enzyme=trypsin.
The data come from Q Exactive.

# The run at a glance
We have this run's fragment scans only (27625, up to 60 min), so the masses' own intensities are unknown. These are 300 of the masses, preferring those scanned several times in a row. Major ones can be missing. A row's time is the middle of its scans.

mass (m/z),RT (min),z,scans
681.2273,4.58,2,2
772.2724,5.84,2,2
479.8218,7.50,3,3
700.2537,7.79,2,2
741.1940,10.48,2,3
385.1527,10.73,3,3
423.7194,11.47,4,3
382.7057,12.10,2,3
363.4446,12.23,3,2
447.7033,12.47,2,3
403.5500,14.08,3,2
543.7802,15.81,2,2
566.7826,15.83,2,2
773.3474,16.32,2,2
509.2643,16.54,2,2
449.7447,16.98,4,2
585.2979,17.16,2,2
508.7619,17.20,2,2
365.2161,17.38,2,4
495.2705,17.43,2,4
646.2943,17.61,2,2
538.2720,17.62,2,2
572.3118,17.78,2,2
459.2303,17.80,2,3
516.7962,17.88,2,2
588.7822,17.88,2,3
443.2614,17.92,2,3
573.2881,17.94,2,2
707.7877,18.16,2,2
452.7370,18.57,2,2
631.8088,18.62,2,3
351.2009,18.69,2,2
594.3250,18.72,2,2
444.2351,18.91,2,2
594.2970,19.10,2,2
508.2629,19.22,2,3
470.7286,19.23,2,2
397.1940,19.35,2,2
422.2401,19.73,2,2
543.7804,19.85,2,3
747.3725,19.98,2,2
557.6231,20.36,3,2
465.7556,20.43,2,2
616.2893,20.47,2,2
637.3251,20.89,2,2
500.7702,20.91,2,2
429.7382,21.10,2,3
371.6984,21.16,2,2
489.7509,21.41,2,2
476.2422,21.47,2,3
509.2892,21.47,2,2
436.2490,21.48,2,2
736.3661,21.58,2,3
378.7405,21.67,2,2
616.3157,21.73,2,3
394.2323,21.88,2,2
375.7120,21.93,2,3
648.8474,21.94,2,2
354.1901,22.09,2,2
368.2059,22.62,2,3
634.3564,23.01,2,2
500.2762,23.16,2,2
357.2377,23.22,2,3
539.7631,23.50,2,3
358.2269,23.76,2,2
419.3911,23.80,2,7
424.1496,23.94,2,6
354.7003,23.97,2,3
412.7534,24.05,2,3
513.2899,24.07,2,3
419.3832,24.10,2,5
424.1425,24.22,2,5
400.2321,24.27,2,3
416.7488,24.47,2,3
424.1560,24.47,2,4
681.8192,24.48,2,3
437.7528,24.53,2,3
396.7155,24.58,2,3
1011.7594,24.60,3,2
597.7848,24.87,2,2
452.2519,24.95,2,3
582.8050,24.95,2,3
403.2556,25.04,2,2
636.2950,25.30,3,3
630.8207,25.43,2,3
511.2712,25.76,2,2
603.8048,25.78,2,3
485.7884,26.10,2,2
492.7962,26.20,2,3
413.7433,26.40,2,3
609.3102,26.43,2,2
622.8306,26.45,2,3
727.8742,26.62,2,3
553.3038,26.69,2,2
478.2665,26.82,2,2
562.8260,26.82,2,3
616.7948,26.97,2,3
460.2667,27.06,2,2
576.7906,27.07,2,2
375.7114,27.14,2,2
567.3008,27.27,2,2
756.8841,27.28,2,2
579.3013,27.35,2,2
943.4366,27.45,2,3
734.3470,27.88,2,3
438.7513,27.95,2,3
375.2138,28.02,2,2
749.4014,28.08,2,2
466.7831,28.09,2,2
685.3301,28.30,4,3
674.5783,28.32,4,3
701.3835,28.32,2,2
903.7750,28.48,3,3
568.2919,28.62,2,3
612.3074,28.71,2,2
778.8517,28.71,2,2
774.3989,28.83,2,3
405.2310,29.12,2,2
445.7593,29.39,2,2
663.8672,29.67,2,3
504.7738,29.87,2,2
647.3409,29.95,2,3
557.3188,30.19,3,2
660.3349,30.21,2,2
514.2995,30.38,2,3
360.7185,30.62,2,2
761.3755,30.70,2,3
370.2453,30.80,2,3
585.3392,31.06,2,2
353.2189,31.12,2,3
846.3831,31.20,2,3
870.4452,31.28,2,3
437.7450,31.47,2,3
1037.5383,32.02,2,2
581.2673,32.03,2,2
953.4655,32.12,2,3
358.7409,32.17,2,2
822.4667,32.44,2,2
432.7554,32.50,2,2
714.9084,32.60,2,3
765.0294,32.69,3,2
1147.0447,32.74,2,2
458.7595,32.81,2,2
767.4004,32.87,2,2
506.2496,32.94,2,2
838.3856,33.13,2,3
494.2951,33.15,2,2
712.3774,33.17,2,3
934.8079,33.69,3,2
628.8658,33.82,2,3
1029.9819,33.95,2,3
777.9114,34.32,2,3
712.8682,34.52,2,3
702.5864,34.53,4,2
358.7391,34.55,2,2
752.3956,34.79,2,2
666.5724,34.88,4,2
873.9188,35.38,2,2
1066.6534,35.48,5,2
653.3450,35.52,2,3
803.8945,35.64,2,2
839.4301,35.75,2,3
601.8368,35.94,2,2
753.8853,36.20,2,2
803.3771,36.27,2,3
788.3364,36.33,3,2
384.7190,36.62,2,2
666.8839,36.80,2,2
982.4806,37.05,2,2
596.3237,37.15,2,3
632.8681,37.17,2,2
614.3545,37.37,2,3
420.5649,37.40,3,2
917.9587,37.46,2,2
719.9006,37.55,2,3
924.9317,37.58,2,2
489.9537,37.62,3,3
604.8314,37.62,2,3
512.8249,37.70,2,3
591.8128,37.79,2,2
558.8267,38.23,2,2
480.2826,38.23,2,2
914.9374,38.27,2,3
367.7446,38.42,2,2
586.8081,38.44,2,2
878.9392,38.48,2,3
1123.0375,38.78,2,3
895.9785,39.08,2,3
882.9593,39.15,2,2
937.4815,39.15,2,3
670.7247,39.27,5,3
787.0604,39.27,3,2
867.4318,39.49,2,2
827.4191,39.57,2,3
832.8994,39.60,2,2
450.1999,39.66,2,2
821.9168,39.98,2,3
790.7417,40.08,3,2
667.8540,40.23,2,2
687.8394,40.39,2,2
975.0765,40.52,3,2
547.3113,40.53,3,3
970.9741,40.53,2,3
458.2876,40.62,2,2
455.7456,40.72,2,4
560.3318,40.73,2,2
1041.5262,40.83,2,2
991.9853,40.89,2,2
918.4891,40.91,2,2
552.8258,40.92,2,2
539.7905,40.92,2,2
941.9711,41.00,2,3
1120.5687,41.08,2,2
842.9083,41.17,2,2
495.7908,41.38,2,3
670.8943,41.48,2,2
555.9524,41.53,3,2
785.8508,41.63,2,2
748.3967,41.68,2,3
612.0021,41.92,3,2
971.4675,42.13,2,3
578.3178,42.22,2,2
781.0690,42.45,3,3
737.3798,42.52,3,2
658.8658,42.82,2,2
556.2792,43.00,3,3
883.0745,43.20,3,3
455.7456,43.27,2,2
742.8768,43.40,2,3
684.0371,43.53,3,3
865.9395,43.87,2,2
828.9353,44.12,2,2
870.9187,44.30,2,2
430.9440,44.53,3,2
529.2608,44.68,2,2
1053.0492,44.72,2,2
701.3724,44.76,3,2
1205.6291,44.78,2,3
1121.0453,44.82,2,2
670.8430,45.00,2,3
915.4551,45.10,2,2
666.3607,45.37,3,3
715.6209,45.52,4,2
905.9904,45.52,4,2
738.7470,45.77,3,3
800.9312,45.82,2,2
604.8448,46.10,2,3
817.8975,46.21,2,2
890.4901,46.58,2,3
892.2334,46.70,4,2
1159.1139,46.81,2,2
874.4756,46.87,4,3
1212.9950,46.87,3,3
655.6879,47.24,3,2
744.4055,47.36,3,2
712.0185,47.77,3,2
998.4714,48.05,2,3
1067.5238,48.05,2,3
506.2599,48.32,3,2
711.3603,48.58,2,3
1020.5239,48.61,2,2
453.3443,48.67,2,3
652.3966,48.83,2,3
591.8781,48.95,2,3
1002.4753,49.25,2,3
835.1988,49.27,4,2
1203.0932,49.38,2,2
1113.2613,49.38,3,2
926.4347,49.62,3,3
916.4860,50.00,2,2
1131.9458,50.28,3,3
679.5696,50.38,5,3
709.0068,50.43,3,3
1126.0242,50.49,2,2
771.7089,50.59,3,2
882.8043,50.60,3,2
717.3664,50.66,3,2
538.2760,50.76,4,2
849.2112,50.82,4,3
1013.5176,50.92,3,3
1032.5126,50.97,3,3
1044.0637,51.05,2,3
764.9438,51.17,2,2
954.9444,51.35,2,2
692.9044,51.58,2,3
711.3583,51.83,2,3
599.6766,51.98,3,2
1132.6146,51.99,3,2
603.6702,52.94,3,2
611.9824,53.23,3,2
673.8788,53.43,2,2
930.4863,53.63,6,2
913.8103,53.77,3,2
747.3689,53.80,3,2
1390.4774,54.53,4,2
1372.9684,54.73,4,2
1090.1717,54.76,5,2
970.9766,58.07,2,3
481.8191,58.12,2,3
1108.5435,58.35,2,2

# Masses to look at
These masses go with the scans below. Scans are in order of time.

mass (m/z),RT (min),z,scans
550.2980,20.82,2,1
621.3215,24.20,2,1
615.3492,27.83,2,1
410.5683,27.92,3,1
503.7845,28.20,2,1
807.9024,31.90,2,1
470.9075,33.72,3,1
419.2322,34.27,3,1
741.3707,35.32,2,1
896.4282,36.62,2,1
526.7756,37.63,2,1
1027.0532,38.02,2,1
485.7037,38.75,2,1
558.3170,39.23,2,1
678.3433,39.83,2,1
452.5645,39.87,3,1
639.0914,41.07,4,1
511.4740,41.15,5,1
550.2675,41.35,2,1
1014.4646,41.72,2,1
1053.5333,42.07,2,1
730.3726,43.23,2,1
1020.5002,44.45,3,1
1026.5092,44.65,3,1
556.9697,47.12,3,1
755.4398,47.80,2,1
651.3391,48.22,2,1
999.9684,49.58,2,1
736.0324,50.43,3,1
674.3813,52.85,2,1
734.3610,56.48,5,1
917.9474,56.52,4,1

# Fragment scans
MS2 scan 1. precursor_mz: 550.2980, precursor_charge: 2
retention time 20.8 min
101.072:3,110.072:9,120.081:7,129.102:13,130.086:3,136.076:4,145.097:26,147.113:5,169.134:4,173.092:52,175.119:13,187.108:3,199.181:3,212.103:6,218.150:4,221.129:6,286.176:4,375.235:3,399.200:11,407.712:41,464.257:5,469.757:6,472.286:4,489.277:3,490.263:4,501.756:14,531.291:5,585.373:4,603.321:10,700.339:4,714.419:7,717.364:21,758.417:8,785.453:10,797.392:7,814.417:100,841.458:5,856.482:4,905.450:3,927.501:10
Putative peptide: TALPNNNSLR - 98%
What each peak is:
814.417	y7
173.092	b2
407.712	y7++
145.097	a2
717.364	y6
175.119	y1
399.200	y7-NH3++
603.321	y5
927.501	y8
797.392	y7-NH3
212.103	int. PN
464.257	y8++
700.339	y6-NH3
286.176	b3
489.277	y4
375.235	y3

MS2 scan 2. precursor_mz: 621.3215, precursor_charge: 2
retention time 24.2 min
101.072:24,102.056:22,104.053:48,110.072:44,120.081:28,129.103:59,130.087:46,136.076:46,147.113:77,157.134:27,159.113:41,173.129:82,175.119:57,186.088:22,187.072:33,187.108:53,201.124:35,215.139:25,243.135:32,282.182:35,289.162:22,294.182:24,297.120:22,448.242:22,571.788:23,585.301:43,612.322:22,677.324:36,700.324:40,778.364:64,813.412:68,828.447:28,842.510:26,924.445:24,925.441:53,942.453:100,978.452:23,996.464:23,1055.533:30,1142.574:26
Putative peptide: VSIELDHDSVK - 99%
What each peak is:
942.453	y8
173.129	int. SI-CO
147.113	y1
813.412	y7
129.103	y1-H2O
187.108	b2
130.087	y1-NH3
110.072	imm H
585.301	y5
159.113	a2
700.324	y6
282.182	b3-H2O
201.124	int. SI
243.135	int. IE
1055.533	y9
1142.574	y10
215.139	int. IE-CO
924.445	y8-H2O
996.464	b9
571.788	y10++
978.452	b9-H2O
448.242	y4
612.322	p-H2O++
102.056	imm E

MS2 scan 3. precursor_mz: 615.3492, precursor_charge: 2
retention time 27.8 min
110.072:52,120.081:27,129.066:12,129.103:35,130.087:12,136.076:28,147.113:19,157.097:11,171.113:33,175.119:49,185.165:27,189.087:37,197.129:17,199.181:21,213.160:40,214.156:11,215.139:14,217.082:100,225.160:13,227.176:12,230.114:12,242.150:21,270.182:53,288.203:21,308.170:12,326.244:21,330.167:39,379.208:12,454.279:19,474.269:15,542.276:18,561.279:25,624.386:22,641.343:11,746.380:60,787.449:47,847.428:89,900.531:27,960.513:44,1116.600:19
Putative peptide: SEIIYGIHAVK - 99%
What each peak is:
217.082	b2
110.072	imm H
787.449	y7
330.167	b3
189.087	a2
129.103	y1-H2O
136.076	imm Y
900.531	y8
624.386	y6
454.279	y4
147.113	y1
130.087	y1-NH3
308.170	int. GIH
379.208	int. GIHA

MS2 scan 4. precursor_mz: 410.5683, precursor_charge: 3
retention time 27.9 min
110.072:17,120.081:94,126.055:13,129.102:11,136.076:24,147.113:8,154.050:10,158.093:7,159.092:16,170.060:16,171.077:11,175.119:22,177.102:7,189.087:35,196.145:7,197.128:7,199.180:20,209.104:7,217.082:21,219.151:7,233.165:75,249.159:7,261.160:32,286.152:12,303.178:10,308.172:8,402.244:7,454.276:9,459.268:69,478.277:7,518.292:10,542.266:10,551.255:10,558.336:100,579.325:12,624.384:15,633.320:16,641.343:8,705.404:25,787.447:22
Same neutral mass as scan 3, in a different charge state and at about the same time. Recurring here: that scan's b2, y1, y4, y6 and y7.
Putative peptide: SEIIYGIHAVK - 99%
What each peak is:
189.087	a2
136.076	imm Y
787.447	y7
217.082	b2
110.072	imm H
624.384	y6
129.102	y1-H2O
454.276	y4
147.113	y1

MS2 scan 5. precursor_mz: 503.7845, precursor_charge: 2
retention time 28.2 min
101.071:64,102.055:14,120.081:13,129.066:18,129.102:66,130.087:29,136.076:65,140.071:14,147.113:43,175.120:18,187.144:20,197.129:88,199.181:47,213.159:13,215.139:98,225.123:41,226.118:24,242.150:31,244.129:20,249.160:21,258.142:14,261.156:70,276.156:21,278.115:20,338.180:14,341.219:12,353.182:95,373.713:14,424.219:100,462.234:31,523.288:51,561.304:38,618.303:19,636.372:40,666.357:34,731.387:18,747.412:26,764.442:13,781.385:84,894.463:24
Putative peptide: ELQLVYNK - 99%
What each peak is:
424.219	y3
215.139	a2
353.182	b3-H2O
261.156	y2
129.102	y1-H2O
136.076	imm Y
101.071	imm Q
523.288	y4
147.113	y1
225.123	b2-H2O
636.372	y5
242.150	int. LQ
130.087	y1-NH3
747.412	y6-NH3
244.129	y2-NH3
278.115	int. YN
102.055	a1
213.159	int. LV
341.219	int. QLV

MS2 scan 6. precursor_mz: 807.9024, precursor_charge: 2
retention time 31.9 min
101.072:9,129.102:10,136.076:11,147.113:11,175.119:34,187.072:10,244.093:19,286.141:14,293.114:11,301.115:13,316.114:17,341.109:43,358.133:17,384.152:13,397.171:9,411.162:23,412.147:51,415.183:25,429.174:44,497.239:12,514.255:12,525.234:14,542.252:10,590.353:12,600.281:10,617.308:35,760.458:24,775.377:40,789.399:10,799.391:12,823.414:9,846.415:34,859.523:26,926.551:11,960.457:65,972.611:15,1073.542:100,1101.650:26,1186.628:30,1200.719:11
Putative peptide: QDNAILNAGTPVMDR - 99%
What each peak is:
1073.542	y10
960.457	y9
412.147	b4-NH3
429.174	b4
341.109	b3-NH3
775.377	y7
617.308	y5
175.119	y1
846.415	y8
1186.628	y11
411.162	b4-H2O
244.093	b2
358.133	b3
525.234	b5-NH3
301.115	int. DNA
799.391	p-NH3++
600.281	y5-NH3
542.252	b5
101.072	a1
Further peaks fit a co-eluting peptide: VGEEVEIVGIKDTVK (2+, m/z 807.95): y1 147.113, b3 286.141, b4 415.183, y5 590.353, y7 760.458, y8 859.523, y9 972.611, y10 1101.650, y11 1200.719

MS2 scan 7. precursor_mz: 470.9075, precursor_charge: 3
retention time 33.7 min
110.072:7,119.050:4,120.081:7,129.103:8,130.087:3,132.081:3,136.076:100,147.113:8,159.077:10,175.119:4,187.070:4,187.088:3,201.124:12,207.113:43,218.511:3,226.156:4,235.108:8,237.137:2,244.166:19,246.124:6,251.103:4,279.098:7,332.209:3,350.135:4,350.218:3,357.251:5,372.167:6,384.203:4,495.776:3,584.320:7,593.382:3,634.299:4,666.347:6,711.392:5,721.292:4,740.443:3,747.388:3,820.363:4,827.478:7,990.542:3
Putative peptide: AYDAYSFHVLPK - 99%
What each peak is:
136.076	imm Y
207.113	a2
244.166	y2
159.077	int. DA-CO
235.108	b2
147.113	y1
129.103	y1-H2O
827.478	y7
110.072	imm H
120.081	imm F
279.098	int. YD
372.167	int. SFH
357.251	y3
187.070	int. DA
226.156	y2-H2O
350.135	b3
251.103	int. YS
384.203	int. FHV
130.087	y1-NH3
593.382	y5
350.218	int. HVL
495.776	y8++
740.443	y6
990.542	y8
237.137	int. HV

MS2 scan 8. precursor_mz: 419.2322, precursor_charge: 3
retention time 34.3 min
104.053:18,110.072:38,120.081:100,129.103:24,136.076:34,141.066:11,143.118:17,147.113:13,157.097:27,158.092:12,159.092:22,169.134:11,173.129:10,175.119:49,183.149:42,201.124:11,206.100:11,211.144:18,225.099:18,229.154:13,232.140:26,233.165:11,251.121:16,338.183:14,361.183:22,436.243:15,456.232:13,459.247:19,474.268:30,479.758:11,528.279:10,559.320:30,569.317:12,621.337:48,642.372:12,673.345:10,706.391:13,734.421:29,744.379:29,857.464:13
Putative peptide: SPISHLFIEGR - 95%
What each peak is:
120.081	imm F
175.119	y1
621.337	y5
183.149	int. PI-CO
110.072	imm H
474.268	y4
734.421	y6
157.097	a2
232.140	y2
361.183	y3
225.099	int. SH
211.144	int. PI
436.243	y7++
338.183	int. ISH
158.092	y1-NH3
201.124	int. IS
479.758	y8++
173.129	int. IS-CO

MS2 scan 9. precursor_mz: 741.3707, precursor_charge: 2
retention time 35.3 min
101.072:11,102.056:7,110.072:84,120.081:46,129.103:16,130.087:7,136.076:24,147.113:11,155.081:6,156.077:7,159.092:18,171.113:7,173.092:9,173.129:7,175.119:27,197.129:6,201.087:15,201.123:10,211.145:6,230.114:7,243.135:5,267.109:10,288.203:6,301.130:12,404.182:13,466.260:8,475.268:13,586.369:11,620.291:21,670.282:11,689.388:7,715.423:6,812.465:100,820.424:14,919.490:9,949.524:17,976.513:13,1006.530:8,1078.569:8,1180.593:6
Putative peptide: AETGFGVMTEAQLK - 99%
What each peak is:
120.081	imm F
129.103	y1-H2O
201.087	b2
820.424	y7
976.513	y9
147.113	y1
101.072	imm Q
173.092	a2
919.490	y8
689.388	y6
102.056	imm E
130.087	y1-NH3
1180.593	y11

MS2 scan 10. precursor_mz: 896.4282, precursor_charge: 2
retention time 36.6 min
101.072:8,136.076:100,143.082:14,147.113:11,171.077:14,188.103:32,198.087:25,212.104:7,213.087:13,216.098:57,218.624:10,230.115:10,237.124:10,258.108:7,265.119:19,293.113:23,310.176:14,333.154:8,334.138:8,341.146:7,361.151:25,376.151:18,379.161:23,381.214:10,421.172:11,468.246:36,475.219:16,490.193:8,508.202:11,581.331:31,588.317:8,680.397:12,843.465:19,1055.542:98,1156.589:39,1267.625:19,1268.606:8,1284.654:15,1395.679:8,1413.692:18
Putative peptide: NTYEQTPDYVLSAYK - 99%
What each peak is:
136.076	imm Y
1055.542	y9
216.098	b2
1156.589	y10
468.246	y4
188.103	a2
581.331	y5
361.151	b3-H2O
198.087	b2-H2O
379.161	b3
293.113	int. YE
1267.625	y11-NH3
843.465	y7
265.119	int. TY
1413.692	y12
376.151	int. PDY
475.219	int. PDYV
1284.654	y11
310.176	y2
213.087	int. PD
680.397	y6
508.202	b4
421.172	int. YEQ
147.113	y1
237.124	int. TY-CO
230.115	int. QT
381.214	y3
490.193	b4-H2O
101.072	imm Q
1395.679	y12-H2O
258.108	int. EQ
212.104	int. QT-H2O

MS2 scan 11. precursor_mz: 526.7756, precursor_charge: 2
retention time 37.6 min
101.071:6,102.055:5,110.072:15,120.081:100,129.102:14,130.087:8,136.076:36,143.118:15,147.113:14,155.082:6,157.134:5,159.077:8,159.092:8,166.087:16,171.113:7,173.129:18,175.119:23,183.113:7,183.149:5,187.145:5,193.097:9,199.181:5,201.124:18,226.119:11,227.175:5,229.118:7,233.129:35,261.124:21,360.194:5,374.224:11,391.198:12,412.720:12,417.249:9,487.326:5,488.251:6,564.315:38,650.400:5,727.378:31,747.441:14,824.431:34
Putative peptide: IDPYFLER - 99%
What each peak is:
120.081	imm F
564.315	y4
136.076	imm Y
233.129	int. PY-CO
824.431	y6
727.378	y5
175.119	y1
261.124	int. PY
201.124	a2
412.720	y6++
417.249	y3
229.118	b2
102.055	imm E

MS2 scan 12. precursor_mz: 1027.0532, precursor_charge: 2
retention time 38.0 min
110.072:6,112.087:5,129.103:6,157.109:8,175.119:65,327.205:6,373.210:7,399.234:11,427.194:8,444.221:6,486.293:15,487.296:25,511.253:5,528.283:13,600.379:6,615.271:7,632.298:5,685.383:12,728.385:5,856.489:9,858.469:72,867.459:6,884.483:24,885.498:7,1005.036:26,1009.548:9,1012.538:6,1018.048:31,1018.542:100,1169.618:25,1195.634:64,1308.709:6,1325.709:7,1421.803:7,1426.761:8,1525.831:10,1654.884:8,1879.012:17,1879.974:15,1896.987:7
Putative peptide: RIEEVTGVPVDIISTGPDR - 99%
What each peak is:
1018.542	p-NH3++
858.469	y8
175.119	y1
1195.634	b11
1018.048	p-H2O++
1169.618	y11
884.483	b8
1879.012	b18
1879.974	y18-NH3
528.283	b4
399.234	b3
1525.831	y15
856.489	a8
1654.884	y16
157.109	y1-H2O
427.194	y4-NH3
1426.761	y14
1421.803	b13
1896.987	y18
615.271	y6-NH3
1325.709	y13
1308.709	b12
867.459	b8-NH3
444.221	y4
511.253	b4-NH3
632.298	y6
112.087	imm R-NH3
728.385	b6

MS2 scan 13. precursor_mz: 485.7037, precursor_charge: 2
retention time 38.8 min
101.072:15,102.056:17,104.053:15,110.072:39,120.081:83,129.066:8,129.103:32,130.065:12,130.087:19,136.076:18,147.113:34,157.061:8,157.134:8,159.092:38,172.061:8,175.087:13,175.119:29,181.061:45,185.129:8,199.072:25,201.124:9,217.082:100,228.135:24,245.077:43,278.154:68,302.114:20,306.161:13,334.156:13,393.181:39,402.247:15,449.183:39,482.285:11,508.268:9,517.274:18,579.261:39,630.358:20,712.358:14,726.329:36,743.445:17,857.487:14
Putative peptide: DEFWDMK - 99%
What each peak is:
217.082	a2
120.081	imm F
278.154	y2
245.077	b2
449.183	int. FWD
579.261	y4
393.181	y3
159.092	imm W
726.329	y5
147.113	y1
129.103	y1-H2O
302.114	int. WD
130.087	y1-NH3
102.056	imm E
104.053	imm M
306.161	int. FW-CO
334.156	int. FW

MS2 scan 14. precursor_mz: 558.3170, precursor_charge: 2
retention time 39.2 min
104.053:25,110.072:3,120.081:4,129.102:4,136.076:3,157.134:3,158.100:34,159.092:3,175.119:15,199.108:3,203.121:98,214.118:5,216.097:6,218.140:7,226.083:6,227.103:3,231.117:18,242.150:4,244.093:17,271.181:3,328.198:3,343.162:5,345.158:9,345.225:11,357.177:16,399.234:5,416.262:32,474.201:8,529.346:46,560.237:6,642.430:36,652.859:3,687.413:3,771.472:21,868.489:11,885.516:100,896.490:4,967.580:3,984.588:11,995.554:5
Putative peptide: MVNELIAGLR - 99%
What each peak is:
885.516	y8
203.121	a2
529.346	y5
642.430	y6
416.262	y4
104.053	imm M
771.472	y7
231.117	b2
244.093	int. NE
357.177	int. NEL
175.119	y1
345.225	y3
868.489	y8-NH3
984.588	y9
345.158	b3
474.201	b4
216.097	int. NE-CO
226.083	int. NE-H2O
399.234	y4-NH3
343.162	int. VNE
214.118	int. VN
242.150	int. IAG
328.198	y3-NH3

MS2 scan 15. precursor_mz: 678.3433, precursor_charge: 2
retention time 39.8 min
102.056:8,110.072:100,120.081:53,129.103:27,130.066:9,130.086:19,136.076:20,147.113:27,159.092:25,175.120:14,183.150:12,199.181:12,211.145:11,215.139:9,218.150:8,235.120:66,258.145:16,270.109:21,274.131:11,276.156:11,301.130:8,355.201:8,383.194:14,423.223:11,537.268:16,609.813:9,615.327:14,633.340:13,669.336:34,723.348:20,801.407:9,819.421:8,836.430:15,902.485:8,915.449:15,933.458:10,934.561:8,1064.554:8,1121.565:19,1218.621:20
Putative peptide: HPGDILWNFEK - 99%
What each peak is:
110.072	imm H
235.120	b2
120.081	imm F
669.336	p-H2O++
147.113	y1
129.103	y1-H2O
159.092	imm W
270.109	int. PGD
723.348	y5
1218.621	y10
1121.565	y9
130.086	y1-NH3
537.268	y4
258.145	y2-H2O
915.449	b8-H2O
836.430	y6
615.327	b6-H2O
383.194	int. PGDI
633.340	b6
423.223	y3
274.131	b3-H2O
276.156	y2
933.458	b8
801.407	b7-H2O
609.813	y10++
301.130	int. WN
819.421	b7
1064.554	y8
102.056	imm E

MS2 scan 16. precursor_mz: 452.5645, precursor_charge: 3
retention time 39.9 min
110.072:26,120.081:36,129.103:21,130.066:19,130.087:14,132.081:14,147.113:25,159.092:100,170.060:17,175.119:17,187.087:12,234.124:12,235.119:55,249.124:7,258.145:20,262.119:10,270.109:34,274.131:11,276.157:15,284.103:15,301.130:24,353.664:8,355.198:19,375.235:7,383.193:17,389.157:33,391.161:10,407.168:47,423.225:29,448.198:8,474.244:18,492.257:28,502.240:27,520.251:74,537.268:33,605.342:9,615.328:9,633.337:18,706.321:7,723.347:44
Same neutral mass as scan 15, at another charge and at about the same time. The peaks in common include scan 15's b2, b6, y1, y2, y3, y4 and y5.
Putative peptide: HPGDILWNFEK - 99%
What each peak is:
159.092	imm W
520.251	b5
235.119	b2
407.168	b4
723.347	y5
120.081	imm F
270.109	int. PGD
389.157	b4-H2O
537.268	y4
423.225	y3
492.257	a5
502.240	b5-H2O
110.072	imm H
147.113	y1
301.130	int. WN
129.103	y1-H2O
258.145	y2-H2O
633.337	b6
383.193	int. PGDI
276.157	y2
130.087	y1-NH3
234.124	int. NF-CO
274.131	b3-H2O
262.119	int. NF
391.161	int. NFE
605.342	a6
615.328	b6-H2O
448.198	int. WNF
353.664	y5-NH3++
706.321	y5-NH3

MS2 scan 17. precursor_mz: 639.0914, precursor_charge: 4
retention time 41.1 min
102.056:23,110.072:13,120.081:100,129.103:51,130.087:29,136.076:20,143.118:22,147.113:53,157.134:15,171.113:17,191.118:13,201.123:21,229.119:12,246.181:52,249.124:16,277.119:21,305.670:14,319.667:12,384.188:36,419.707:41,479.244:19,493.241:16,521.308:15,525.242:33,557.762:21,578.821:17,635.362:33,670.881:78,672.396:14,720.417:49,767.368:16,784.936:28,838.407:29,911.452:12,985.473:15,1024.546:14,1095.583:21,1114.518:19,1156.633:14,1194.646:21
Putative peptide: SGKDHLEAFEVALDNVRPTVEVK - 99%
What each peak is:
120.081	imm F
670.881	y12++
147.113	y1
246.181	y2
129.103	y1-H2O
720.417	y13++
419.707	b8++
384.188	b7++
635.362	y11++
525.242	b5
130.087	y1-NH3
838.407	b8
784.936	y14++
102.056	imm E
143.118	int. VA-CO
277.119	int. FE
201.123	int. TV
557.762	b10++
1114.518	b10
578.821	y10++
171.113	int. VA
493.241	b9++
767.368	b7
249.124	int. FE-CO
985.473	b9
521.308	y9++
672.396	y6
1156.633	y10
110.072	imm H
229.119	int. EV
319.667	b6++

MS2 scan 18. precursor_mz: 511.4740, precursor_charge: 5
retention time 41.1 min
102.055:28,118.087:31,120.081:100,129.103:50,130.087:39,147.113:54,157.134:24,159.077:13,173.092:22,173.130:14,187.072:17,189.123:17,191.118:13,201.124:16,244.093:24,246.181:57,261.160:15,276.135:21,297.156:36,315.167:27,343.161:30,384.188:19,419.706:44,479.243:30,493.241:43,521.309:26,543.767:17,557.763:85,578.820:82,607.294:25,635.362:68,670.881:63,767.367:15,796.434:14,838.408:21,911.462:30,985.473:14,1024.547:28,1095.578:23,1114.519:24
Same neutral mass as scan 17, in a different charge state and at about the same time. Recurring here: that scan's b10, b10++, y1, y2, y9++, y10++, y11++ and y12++.
Putative peptide: SGKDHLEAFEVALDNVRPTVEVK - 90%
What each peak is:
120.081	imm F
557.763	b10++
578.820	y10++
635.362	y11++
670.881	y12++
246.181	y2
147.113	y1
129.103	y1-H2O
419.706	b8++
493.241	b9++
130.087	y1-NH3
343.161	int. LDN
102.055	imm E
521.309	y9++
607.294	b11++
1114.519	b10
838.408	b8
384.188	b7++
201.124	int. TV
767.367	b7
985.473	b9
173.130	int. TV-CO

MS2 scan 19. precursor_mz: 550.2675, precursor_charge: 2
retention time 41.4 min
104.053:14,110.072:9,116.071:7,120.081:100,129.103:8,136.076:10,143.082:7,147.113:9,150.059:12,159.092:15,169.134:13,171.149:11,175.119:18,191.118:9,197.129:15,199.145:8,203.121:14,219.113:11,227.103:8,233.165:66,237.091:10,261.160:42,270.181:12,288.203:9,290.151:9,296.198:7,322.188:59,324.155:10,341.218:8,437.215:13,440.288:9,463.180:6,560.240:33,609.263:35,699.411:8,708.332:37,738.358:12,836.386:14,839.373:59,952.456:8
Putative peptide: FLMVGDDFR - 99%
What each peak is:
120.081	imm F
233.165	a2
839.373	y7
322.188	y2
261.160	b2
708.332	y6
609.263	y5
175.119	y1
104.053	imm M
437.215	y3
952.456	y8

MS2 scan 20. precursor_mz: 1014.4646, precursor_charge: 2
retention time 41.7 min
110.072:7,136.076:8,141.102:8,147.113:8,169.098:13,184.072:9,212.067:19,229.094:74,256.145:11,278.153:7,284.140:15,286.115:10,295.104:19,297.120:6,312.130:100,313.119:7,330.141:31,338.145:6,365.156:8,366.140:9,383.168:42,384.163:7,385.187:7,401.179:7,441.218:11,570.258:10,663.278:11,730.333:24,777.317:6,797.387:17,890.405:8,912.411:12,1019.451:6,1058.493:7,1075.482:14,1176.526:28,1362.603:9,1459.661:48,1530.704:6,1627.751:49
Putative peptide: NNTAPAPWTYDNIEYMK - 99%
What each peak is:
312.130	b3-H2O
229.094	b2
1627.751	y13
1459.661	y11
383.168	b4-H2O
330.141	b3
1176.526	y9
730.333	y11++
212.067	b2-NH3
797.387	y6
284.140	int. PW
1075.482	y8
169.098	int. AP
912.411	y7
256.145	int. PW-CO
663.278	int. PWTYD
441.218	y3
570.258	y4
1362.603	y10
147.113	y1
141.102	int. AP-CO
136.076	imm Y
278.153	y2
313.119	b3-NH3
401.179	b4
385.187	int. PWT
1530.704	y12
777.317	int. PWTYDN

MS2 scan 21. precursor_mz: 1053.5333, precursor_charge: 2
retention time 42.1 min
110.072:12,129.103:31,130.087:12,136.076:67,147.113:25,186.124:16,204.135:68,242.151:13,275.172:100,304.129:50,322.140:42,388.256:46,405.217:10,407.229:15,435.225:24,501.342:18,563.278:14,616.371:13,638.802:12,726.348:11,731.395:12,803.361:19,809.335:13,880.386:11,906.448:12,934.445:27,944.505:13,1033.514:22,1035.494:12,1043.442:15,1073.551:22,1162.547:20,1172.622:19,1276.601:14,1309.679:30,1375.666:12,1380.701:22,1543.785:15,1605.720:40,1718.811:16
Putative peptide: unidentified

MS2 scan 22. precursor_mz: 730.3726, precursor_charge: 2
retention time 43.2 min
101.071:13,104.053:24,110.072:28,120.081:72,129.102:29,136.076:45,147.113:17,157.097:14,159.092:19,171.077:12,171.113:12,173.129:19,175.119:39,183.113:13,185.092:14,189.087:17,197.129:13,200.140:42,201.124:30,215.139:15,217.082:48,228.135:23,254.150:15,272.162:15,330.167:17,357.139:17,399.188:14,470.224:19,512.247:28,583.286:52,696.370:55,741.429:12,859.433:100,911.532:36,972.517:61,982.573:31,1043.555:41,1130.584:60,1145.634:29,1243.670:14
Putative peptide: TDLSALYLASSYR - 90%
What each peak is:
859.433	y7
972.517	y8
1130.584	y10
696.370	y6
583.286	y5
217.082	b2
136.076	imm Y
1043.555	y9
175.119	y1
201.124	int. LS
512.247	y4
173.129	int. LS-CO
470.224	b5-H2O
330.167	b3
189.087	a2
272.162	int. LSA
254.150	int. LSA-H2O
399.188	b4-H2O
1243.670	y11
183.113	int. LS-H2O

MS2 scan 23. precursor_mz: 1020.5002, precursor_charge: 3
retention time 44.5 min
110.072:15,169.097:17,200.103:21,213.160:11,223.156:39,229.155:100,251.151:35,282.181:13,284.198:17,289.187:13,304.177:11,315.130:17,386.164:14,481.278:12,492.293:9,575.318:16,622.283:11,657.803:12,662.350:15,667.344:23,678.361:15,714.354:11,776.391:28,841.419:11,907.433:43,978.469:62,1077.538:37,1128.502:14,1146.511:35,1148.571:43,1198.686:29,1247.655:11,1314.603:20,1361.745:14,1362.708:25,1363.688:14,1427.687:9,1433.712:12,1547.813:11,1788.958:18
Putative peptide: LVAMTGDGTNDAPALAQADVAVAMNSGTQAAK - 90%
What each peak is:
978.469	y10
907.433	y9
1148.571	y12
1077.538	y11
1146.511	b12
776.391	y8
200.103	int. AQ
1314.603	b14
284.198	b3
169.097	int. AP
315.130	int. QAD
575.318	y6
662.350	y7
1128.502	b12-H2O
289.187	y3
282.181	int. PAL
481.278	int. PALAQ
1433.712	y15
213.160	b2
1247.655	y13
1427.687	b15
Further peaks fit a co-eluting peptide: HIAGLADYPTVAIGGISIDR (2+, m/z 1020.05): b2 251.151, b5 492.293, b7 678.361, b8 841.419, y12 1198.686, y13 1361.745, y15 1547.813, y18 1788.958

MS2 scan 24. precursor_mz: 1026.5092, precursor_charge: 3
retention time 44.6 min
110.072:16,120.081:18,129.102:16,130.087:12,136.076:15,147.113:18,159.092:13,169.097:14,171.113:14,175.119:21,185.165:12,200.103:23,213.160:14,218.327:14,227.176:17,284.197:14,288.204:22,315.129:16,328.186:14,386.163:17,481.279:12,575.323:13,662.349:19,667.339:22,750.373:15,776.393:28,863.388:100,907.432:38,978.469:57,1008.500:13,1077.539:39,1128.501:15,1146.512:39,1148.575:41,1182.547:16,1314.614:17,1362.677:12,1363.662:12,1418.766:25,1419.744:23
Putative peptide: LVAM(ox)TGDGTNDAPALAQADVAVAMNSGTQAAK picked at isotope +2 - 45%; or LVAMTGDGTNDAP(ox)ALAQADVAVAMNSGTQAAK picked at isotope +2 - 45%
What each peak is for the first candidate:
978.469	y10
1148.575	y12
1077.539	y11
907.432	y9
776.393	y8
662.349	y7
147.113	y1
1314.614	y28-NH3++
315.129	int. QAD
129.102	y1-H2O
284.197	b3
213.160	b2
185.165	a2
1362.677	y14
481.279	int. PALAQ
130.087	y1-NH3

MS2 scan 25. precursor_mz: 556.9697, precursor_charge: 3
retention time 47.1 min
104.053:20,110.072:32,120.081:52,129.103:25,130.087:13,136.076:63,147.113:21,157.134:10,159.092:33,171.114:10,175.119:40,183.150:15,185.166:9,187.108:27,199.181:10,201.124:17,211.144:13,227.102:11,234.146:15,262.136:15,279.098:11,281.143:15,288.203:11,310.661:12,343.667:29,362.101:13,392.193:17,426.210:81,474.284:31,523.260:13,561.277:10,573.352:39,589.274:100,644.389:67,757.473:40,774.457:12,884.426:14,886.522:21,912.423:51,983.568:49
Putative peptide: GRPDYPPEIAVWLR - 99%
What each peak is:
589.274	b5
426.210	b4
644.389	y5
136.076	imm Y
912.423	b8
983.568	y8
175.119	y1
757.473	y6
573.352	y4
159.092	imm W
474.284	y3
343.667	b6++
886.522	y7
392.193	b7++
884.426	a8
227.102	int. PE
288.203	y2
279.098	int. DY
561.277	a5
171.114	int. AV

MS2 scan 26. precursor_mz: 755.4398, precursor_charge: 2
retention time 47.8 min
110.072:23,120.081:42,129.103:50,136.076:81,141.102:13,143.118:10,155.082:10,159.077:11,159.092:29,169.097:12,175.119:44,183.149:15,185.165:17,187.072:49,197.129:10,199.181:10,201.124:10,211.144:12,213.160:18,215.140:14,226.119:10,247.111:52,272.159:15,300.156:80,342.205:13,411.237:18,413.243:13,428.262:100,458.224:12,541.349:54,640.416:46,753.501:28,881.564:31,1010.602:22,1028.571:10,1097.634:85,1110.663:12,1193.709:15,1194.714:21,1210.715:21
Putative peptide: DALLSEQLVLPGVR - 99%
What each peak is:
428.262	y4
1097.634	y10
300.156	b3
541.349	y5
187.072	b2
640.416	y6
175.119	y1
881.564	y8
753.501	y7
1010.602	y9
1210.715	y11
411.237	y4-NH3
213.160	int. LV
185.165	int. LV-CO
183.149	int. LP-CO
272.159	a3
413.243	b4
458.224	int. LSEQ
211.144	int. LP
159.077	a2
201.124	int. LS
155.082	int. PG

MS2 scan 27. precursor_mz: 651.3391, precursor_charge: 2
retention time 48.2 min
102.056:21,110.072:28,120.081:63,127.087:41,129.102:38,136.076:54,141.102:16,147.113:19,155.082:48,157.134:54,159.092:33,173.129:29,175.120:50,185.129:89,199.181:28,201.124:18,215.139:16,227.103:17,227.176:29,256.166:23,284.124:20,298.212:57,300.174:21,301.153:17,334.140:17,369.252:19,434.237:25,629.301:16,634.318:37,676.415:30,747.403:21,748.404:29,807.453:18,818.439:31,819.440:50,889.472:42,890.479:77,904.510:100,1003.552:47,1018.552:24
Putative peptide: GPENPMGLFALR - 99%
What each peak is:
904.510	y8
120.081	imm F
175.120	y1
155.082	b2
127.087	a2
676.415	y6
1018.552	y9
102.056	imm E
284.124	b3
807.453	y7

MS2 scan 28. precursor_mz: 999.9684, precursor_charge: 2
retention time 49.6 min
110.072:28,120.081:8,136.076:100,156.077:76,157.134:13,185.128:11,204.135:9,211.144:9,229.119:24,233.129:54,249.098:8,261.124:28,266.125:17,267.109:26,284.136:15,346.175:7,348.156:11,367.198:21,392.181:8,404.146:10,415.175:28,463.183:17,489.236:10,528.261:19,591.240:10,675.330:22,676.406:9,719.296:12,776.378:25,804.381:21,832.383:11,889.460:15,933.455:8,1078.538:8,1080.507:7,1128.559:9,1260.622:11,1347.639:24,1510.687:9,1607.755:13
Putative peptide: LDYPYSDQQLTFLMQH - 99%
What each peak is:
136.076	imm Y
156.077	y1
233.129	int. YP-CO
415.175	y3
261.124	int. YP
110.072	imm H
267.109	y2-NH3
776.378	y6
1347.639	y11
229.119	b2
675.330	y5
804.381	y13++
528.261	y4
266.125	y2-H2O
463.183	int. PYSD
889.460	y7
284.136	y2
1607.755	y13
719.296	int. PYSDQQ
348.156	int. PYS
591.240	int. PYSDQ
489.236	b4
1128.559	y9-NH3
392.181	b3
120.081	imm F

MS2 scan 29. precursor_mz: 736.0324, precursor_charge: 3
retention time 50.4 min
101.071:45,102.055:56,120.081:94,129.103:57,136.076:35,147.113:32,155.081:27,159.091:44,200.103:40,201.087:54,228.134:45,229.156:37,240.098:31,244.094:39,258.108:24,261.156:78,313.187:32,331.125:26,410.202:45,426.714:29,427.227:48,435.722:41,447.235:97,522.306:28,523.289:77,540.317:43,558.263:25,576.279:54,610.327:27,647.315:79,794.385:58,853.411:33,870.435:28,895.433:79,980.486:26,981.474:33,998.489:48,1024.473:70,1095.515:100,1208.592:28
Putative peptide: QALNLSNEQLAETFAEWNK - 99%
What each peak is:
1095.515	y9
447.235	y3
120.081	imm F
895.433	y7
647.315	y5
261.156	y2
523.289	b5-NH3
1024.473	y8
794.385	y6
129.103	y1-H2O
102.055	imm E
201.087	int. AE
576.279	y4
427.227	b4
998.489	b9
410.202	b4-NH3
228.134	int. LN
101.071	a1
159.091	imm W
540.317	b5
200.103	b2
244.094	int. NE
853.411	b8-NH3
147.113	y1
313.187	b3
240.098	int. EQ-H2O
522.306	b5-H2O
1208.592	y10
870.435	b8
331.125	int. SNE
980.486	b9-H2O
558.263	y4-H2O
258.108	int. EQ

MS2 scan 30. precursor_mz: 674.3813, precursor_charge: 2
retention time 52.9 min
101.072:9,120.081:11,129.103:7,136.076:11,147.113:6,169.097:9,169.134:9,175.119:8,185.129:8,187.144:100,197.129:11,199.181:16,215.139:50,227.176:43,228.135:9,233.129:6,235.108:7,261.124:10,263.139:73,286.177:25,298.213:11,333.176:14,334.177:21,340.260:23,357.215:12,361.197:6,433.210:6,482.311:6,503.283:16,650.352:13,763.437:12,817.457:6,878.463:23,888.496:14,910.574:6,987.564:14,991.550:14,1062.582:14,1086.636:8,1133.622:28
Putative peptide: TLAAIDLFGIADK - 99%
What each peak is:
187.144	a2
215.139	b2
1133.622	y11
286.177	b3
878.463	y8
503.283	y5
991.550	y9
1062.582	y10
333.176	y3
650.352	y6
763.437	y7
357.215	b4
120.081	imm F
197.129	b2-H2O
185.129	int. LA
129.103	y1-H2O
147.113	y1
433.210	int. DLFG

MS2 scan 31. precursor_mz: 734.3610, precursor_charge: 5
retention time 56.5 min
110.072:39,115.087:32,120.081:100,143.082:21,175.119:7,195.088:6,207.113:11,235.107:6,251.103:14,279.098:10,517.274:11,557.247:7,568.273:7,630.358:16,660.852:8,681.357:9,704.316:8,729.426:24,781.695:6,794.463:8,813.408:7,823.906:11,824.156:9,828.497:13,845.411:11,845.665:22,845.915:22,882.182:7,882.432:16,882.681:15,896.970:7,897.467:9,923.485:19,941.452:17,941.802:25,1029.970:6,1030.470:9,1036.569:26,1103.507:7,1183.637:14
Putative peptide: AAFSFQGHPEASPGPHDAAPLFDHFIELIETYR - 90%
What each peak is:
120.081	imm F
110.072	imm H
115.087	a2
1036.569	y8
143.082	b2
923.485	y7
1183.637	y9
207.113	int. FS-CO
897.467	y14++ isotope
681.357	y5
660.852	y10++
175.119	y1
568.273	y4
813.408	y21+++
896.970	y14++
235.107	int. FS
195.088	int. GH

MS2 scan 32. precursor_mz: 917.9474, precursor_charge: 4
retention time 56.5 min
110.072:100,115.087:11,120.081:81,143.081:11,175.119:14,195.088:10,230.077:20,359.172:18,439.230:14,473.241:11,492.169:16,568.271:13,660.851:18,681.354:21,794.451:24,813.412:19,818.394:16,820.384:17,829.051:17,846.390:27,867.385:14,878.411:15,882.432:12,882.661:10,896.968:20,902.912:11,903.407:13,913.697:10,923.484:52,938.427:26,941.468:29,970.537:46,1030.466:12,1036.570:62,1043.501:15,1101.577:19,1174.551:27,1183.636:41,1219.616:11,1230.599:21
Putative peptide: AAFSFQGHPEASPGPHDAAPLFDHFIELIETYR picked at isotope +1 - 99%
What each peak is:
110.072	imm H
120.081	imm F
1036.570	y8
923.484	y7
1183.636	y9
941.468	y25+++
1174.551	b23++
846.390	b8
938.427	b19++
794.451	y6
681.354	y5
896.968	y14++
813.412	y21+++
660.851	y10++
359.172	b4-H2O
829.051	b24+++
818.394	a8
1043.501	b21++
439.230	y3
175.119	y1
867.385	b17++
903.407	b18++ isotope
568.271	y4
143.081	b2
1219.616	y21++
115.087	a2
902.912	b18++
473.241	int. PLFD
195.088	int. GH

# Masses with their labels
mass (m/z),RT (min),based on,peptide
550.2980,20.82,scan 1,TALPNNNSLR
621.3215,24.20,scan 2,VSIELDHDSVK
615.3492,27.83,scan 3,SEIIYGIHAVK
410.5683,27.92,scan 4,SEIIYGIHAVK
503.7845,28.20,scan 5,ELQLVYNK
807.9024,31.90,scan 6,QDNAILNAGTPVMDR
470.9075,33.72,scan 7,AYDAYSFHVLPK
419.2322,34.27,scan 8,SPISHLFIEGR
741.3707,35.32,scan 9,AETGFGVMTEAQLK
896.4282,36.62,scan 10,NTYEQTPDYVLSAYK
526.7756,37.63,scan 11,IDPYFLER
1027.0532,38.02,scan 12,RIEEVTGVPVDIISTGPDR
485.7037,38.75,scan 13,DEFWDMK
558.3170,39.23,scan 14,MVNELIAGLR
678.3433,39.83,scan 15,HPGDILWNFEK
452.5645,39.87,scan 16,HPGDILWNFEK
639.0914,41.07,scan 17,SGKDHLEAFEVALDNVRPTVEVK
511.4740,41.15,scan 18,SGKDHLEAFEVALDNVRPTVEVK
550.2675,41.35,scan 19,FLMVGDDFR
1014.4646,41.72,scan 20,NNTAPAPWTYDNIEYMK
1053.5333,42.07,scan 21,unknown
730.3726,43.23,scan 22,TDLSALYLASSYR
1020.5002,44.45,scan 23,LVAMTGDGTNDAPALAQADVAVAMNSGTQAAK
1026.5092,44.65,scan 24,LVAM(ox)TGDGTNDAPALAQADVAVAMNSGTQAAK picked at isotope +2 (site uncertain)
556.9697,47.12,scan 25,GRPDYPPEIAVWLR
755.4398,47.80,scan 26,DALLSEQLVLPGVR
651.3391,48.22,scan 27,GPENPMGLFALR
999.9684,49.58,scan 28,LDYPYSDQQLTFLMQH
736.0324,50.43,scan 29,QALNLSNEQLAETFAEWNK
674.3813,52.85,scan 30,TLAAIDLFGIADK
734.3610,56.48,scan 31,AAFSFQGHPEASPGPHDAAPLFDHFIELIETYR
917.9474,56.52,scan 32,AAFSFQGHPEASPGPHDAAPLFDHFIELIETYR picked at isotope +1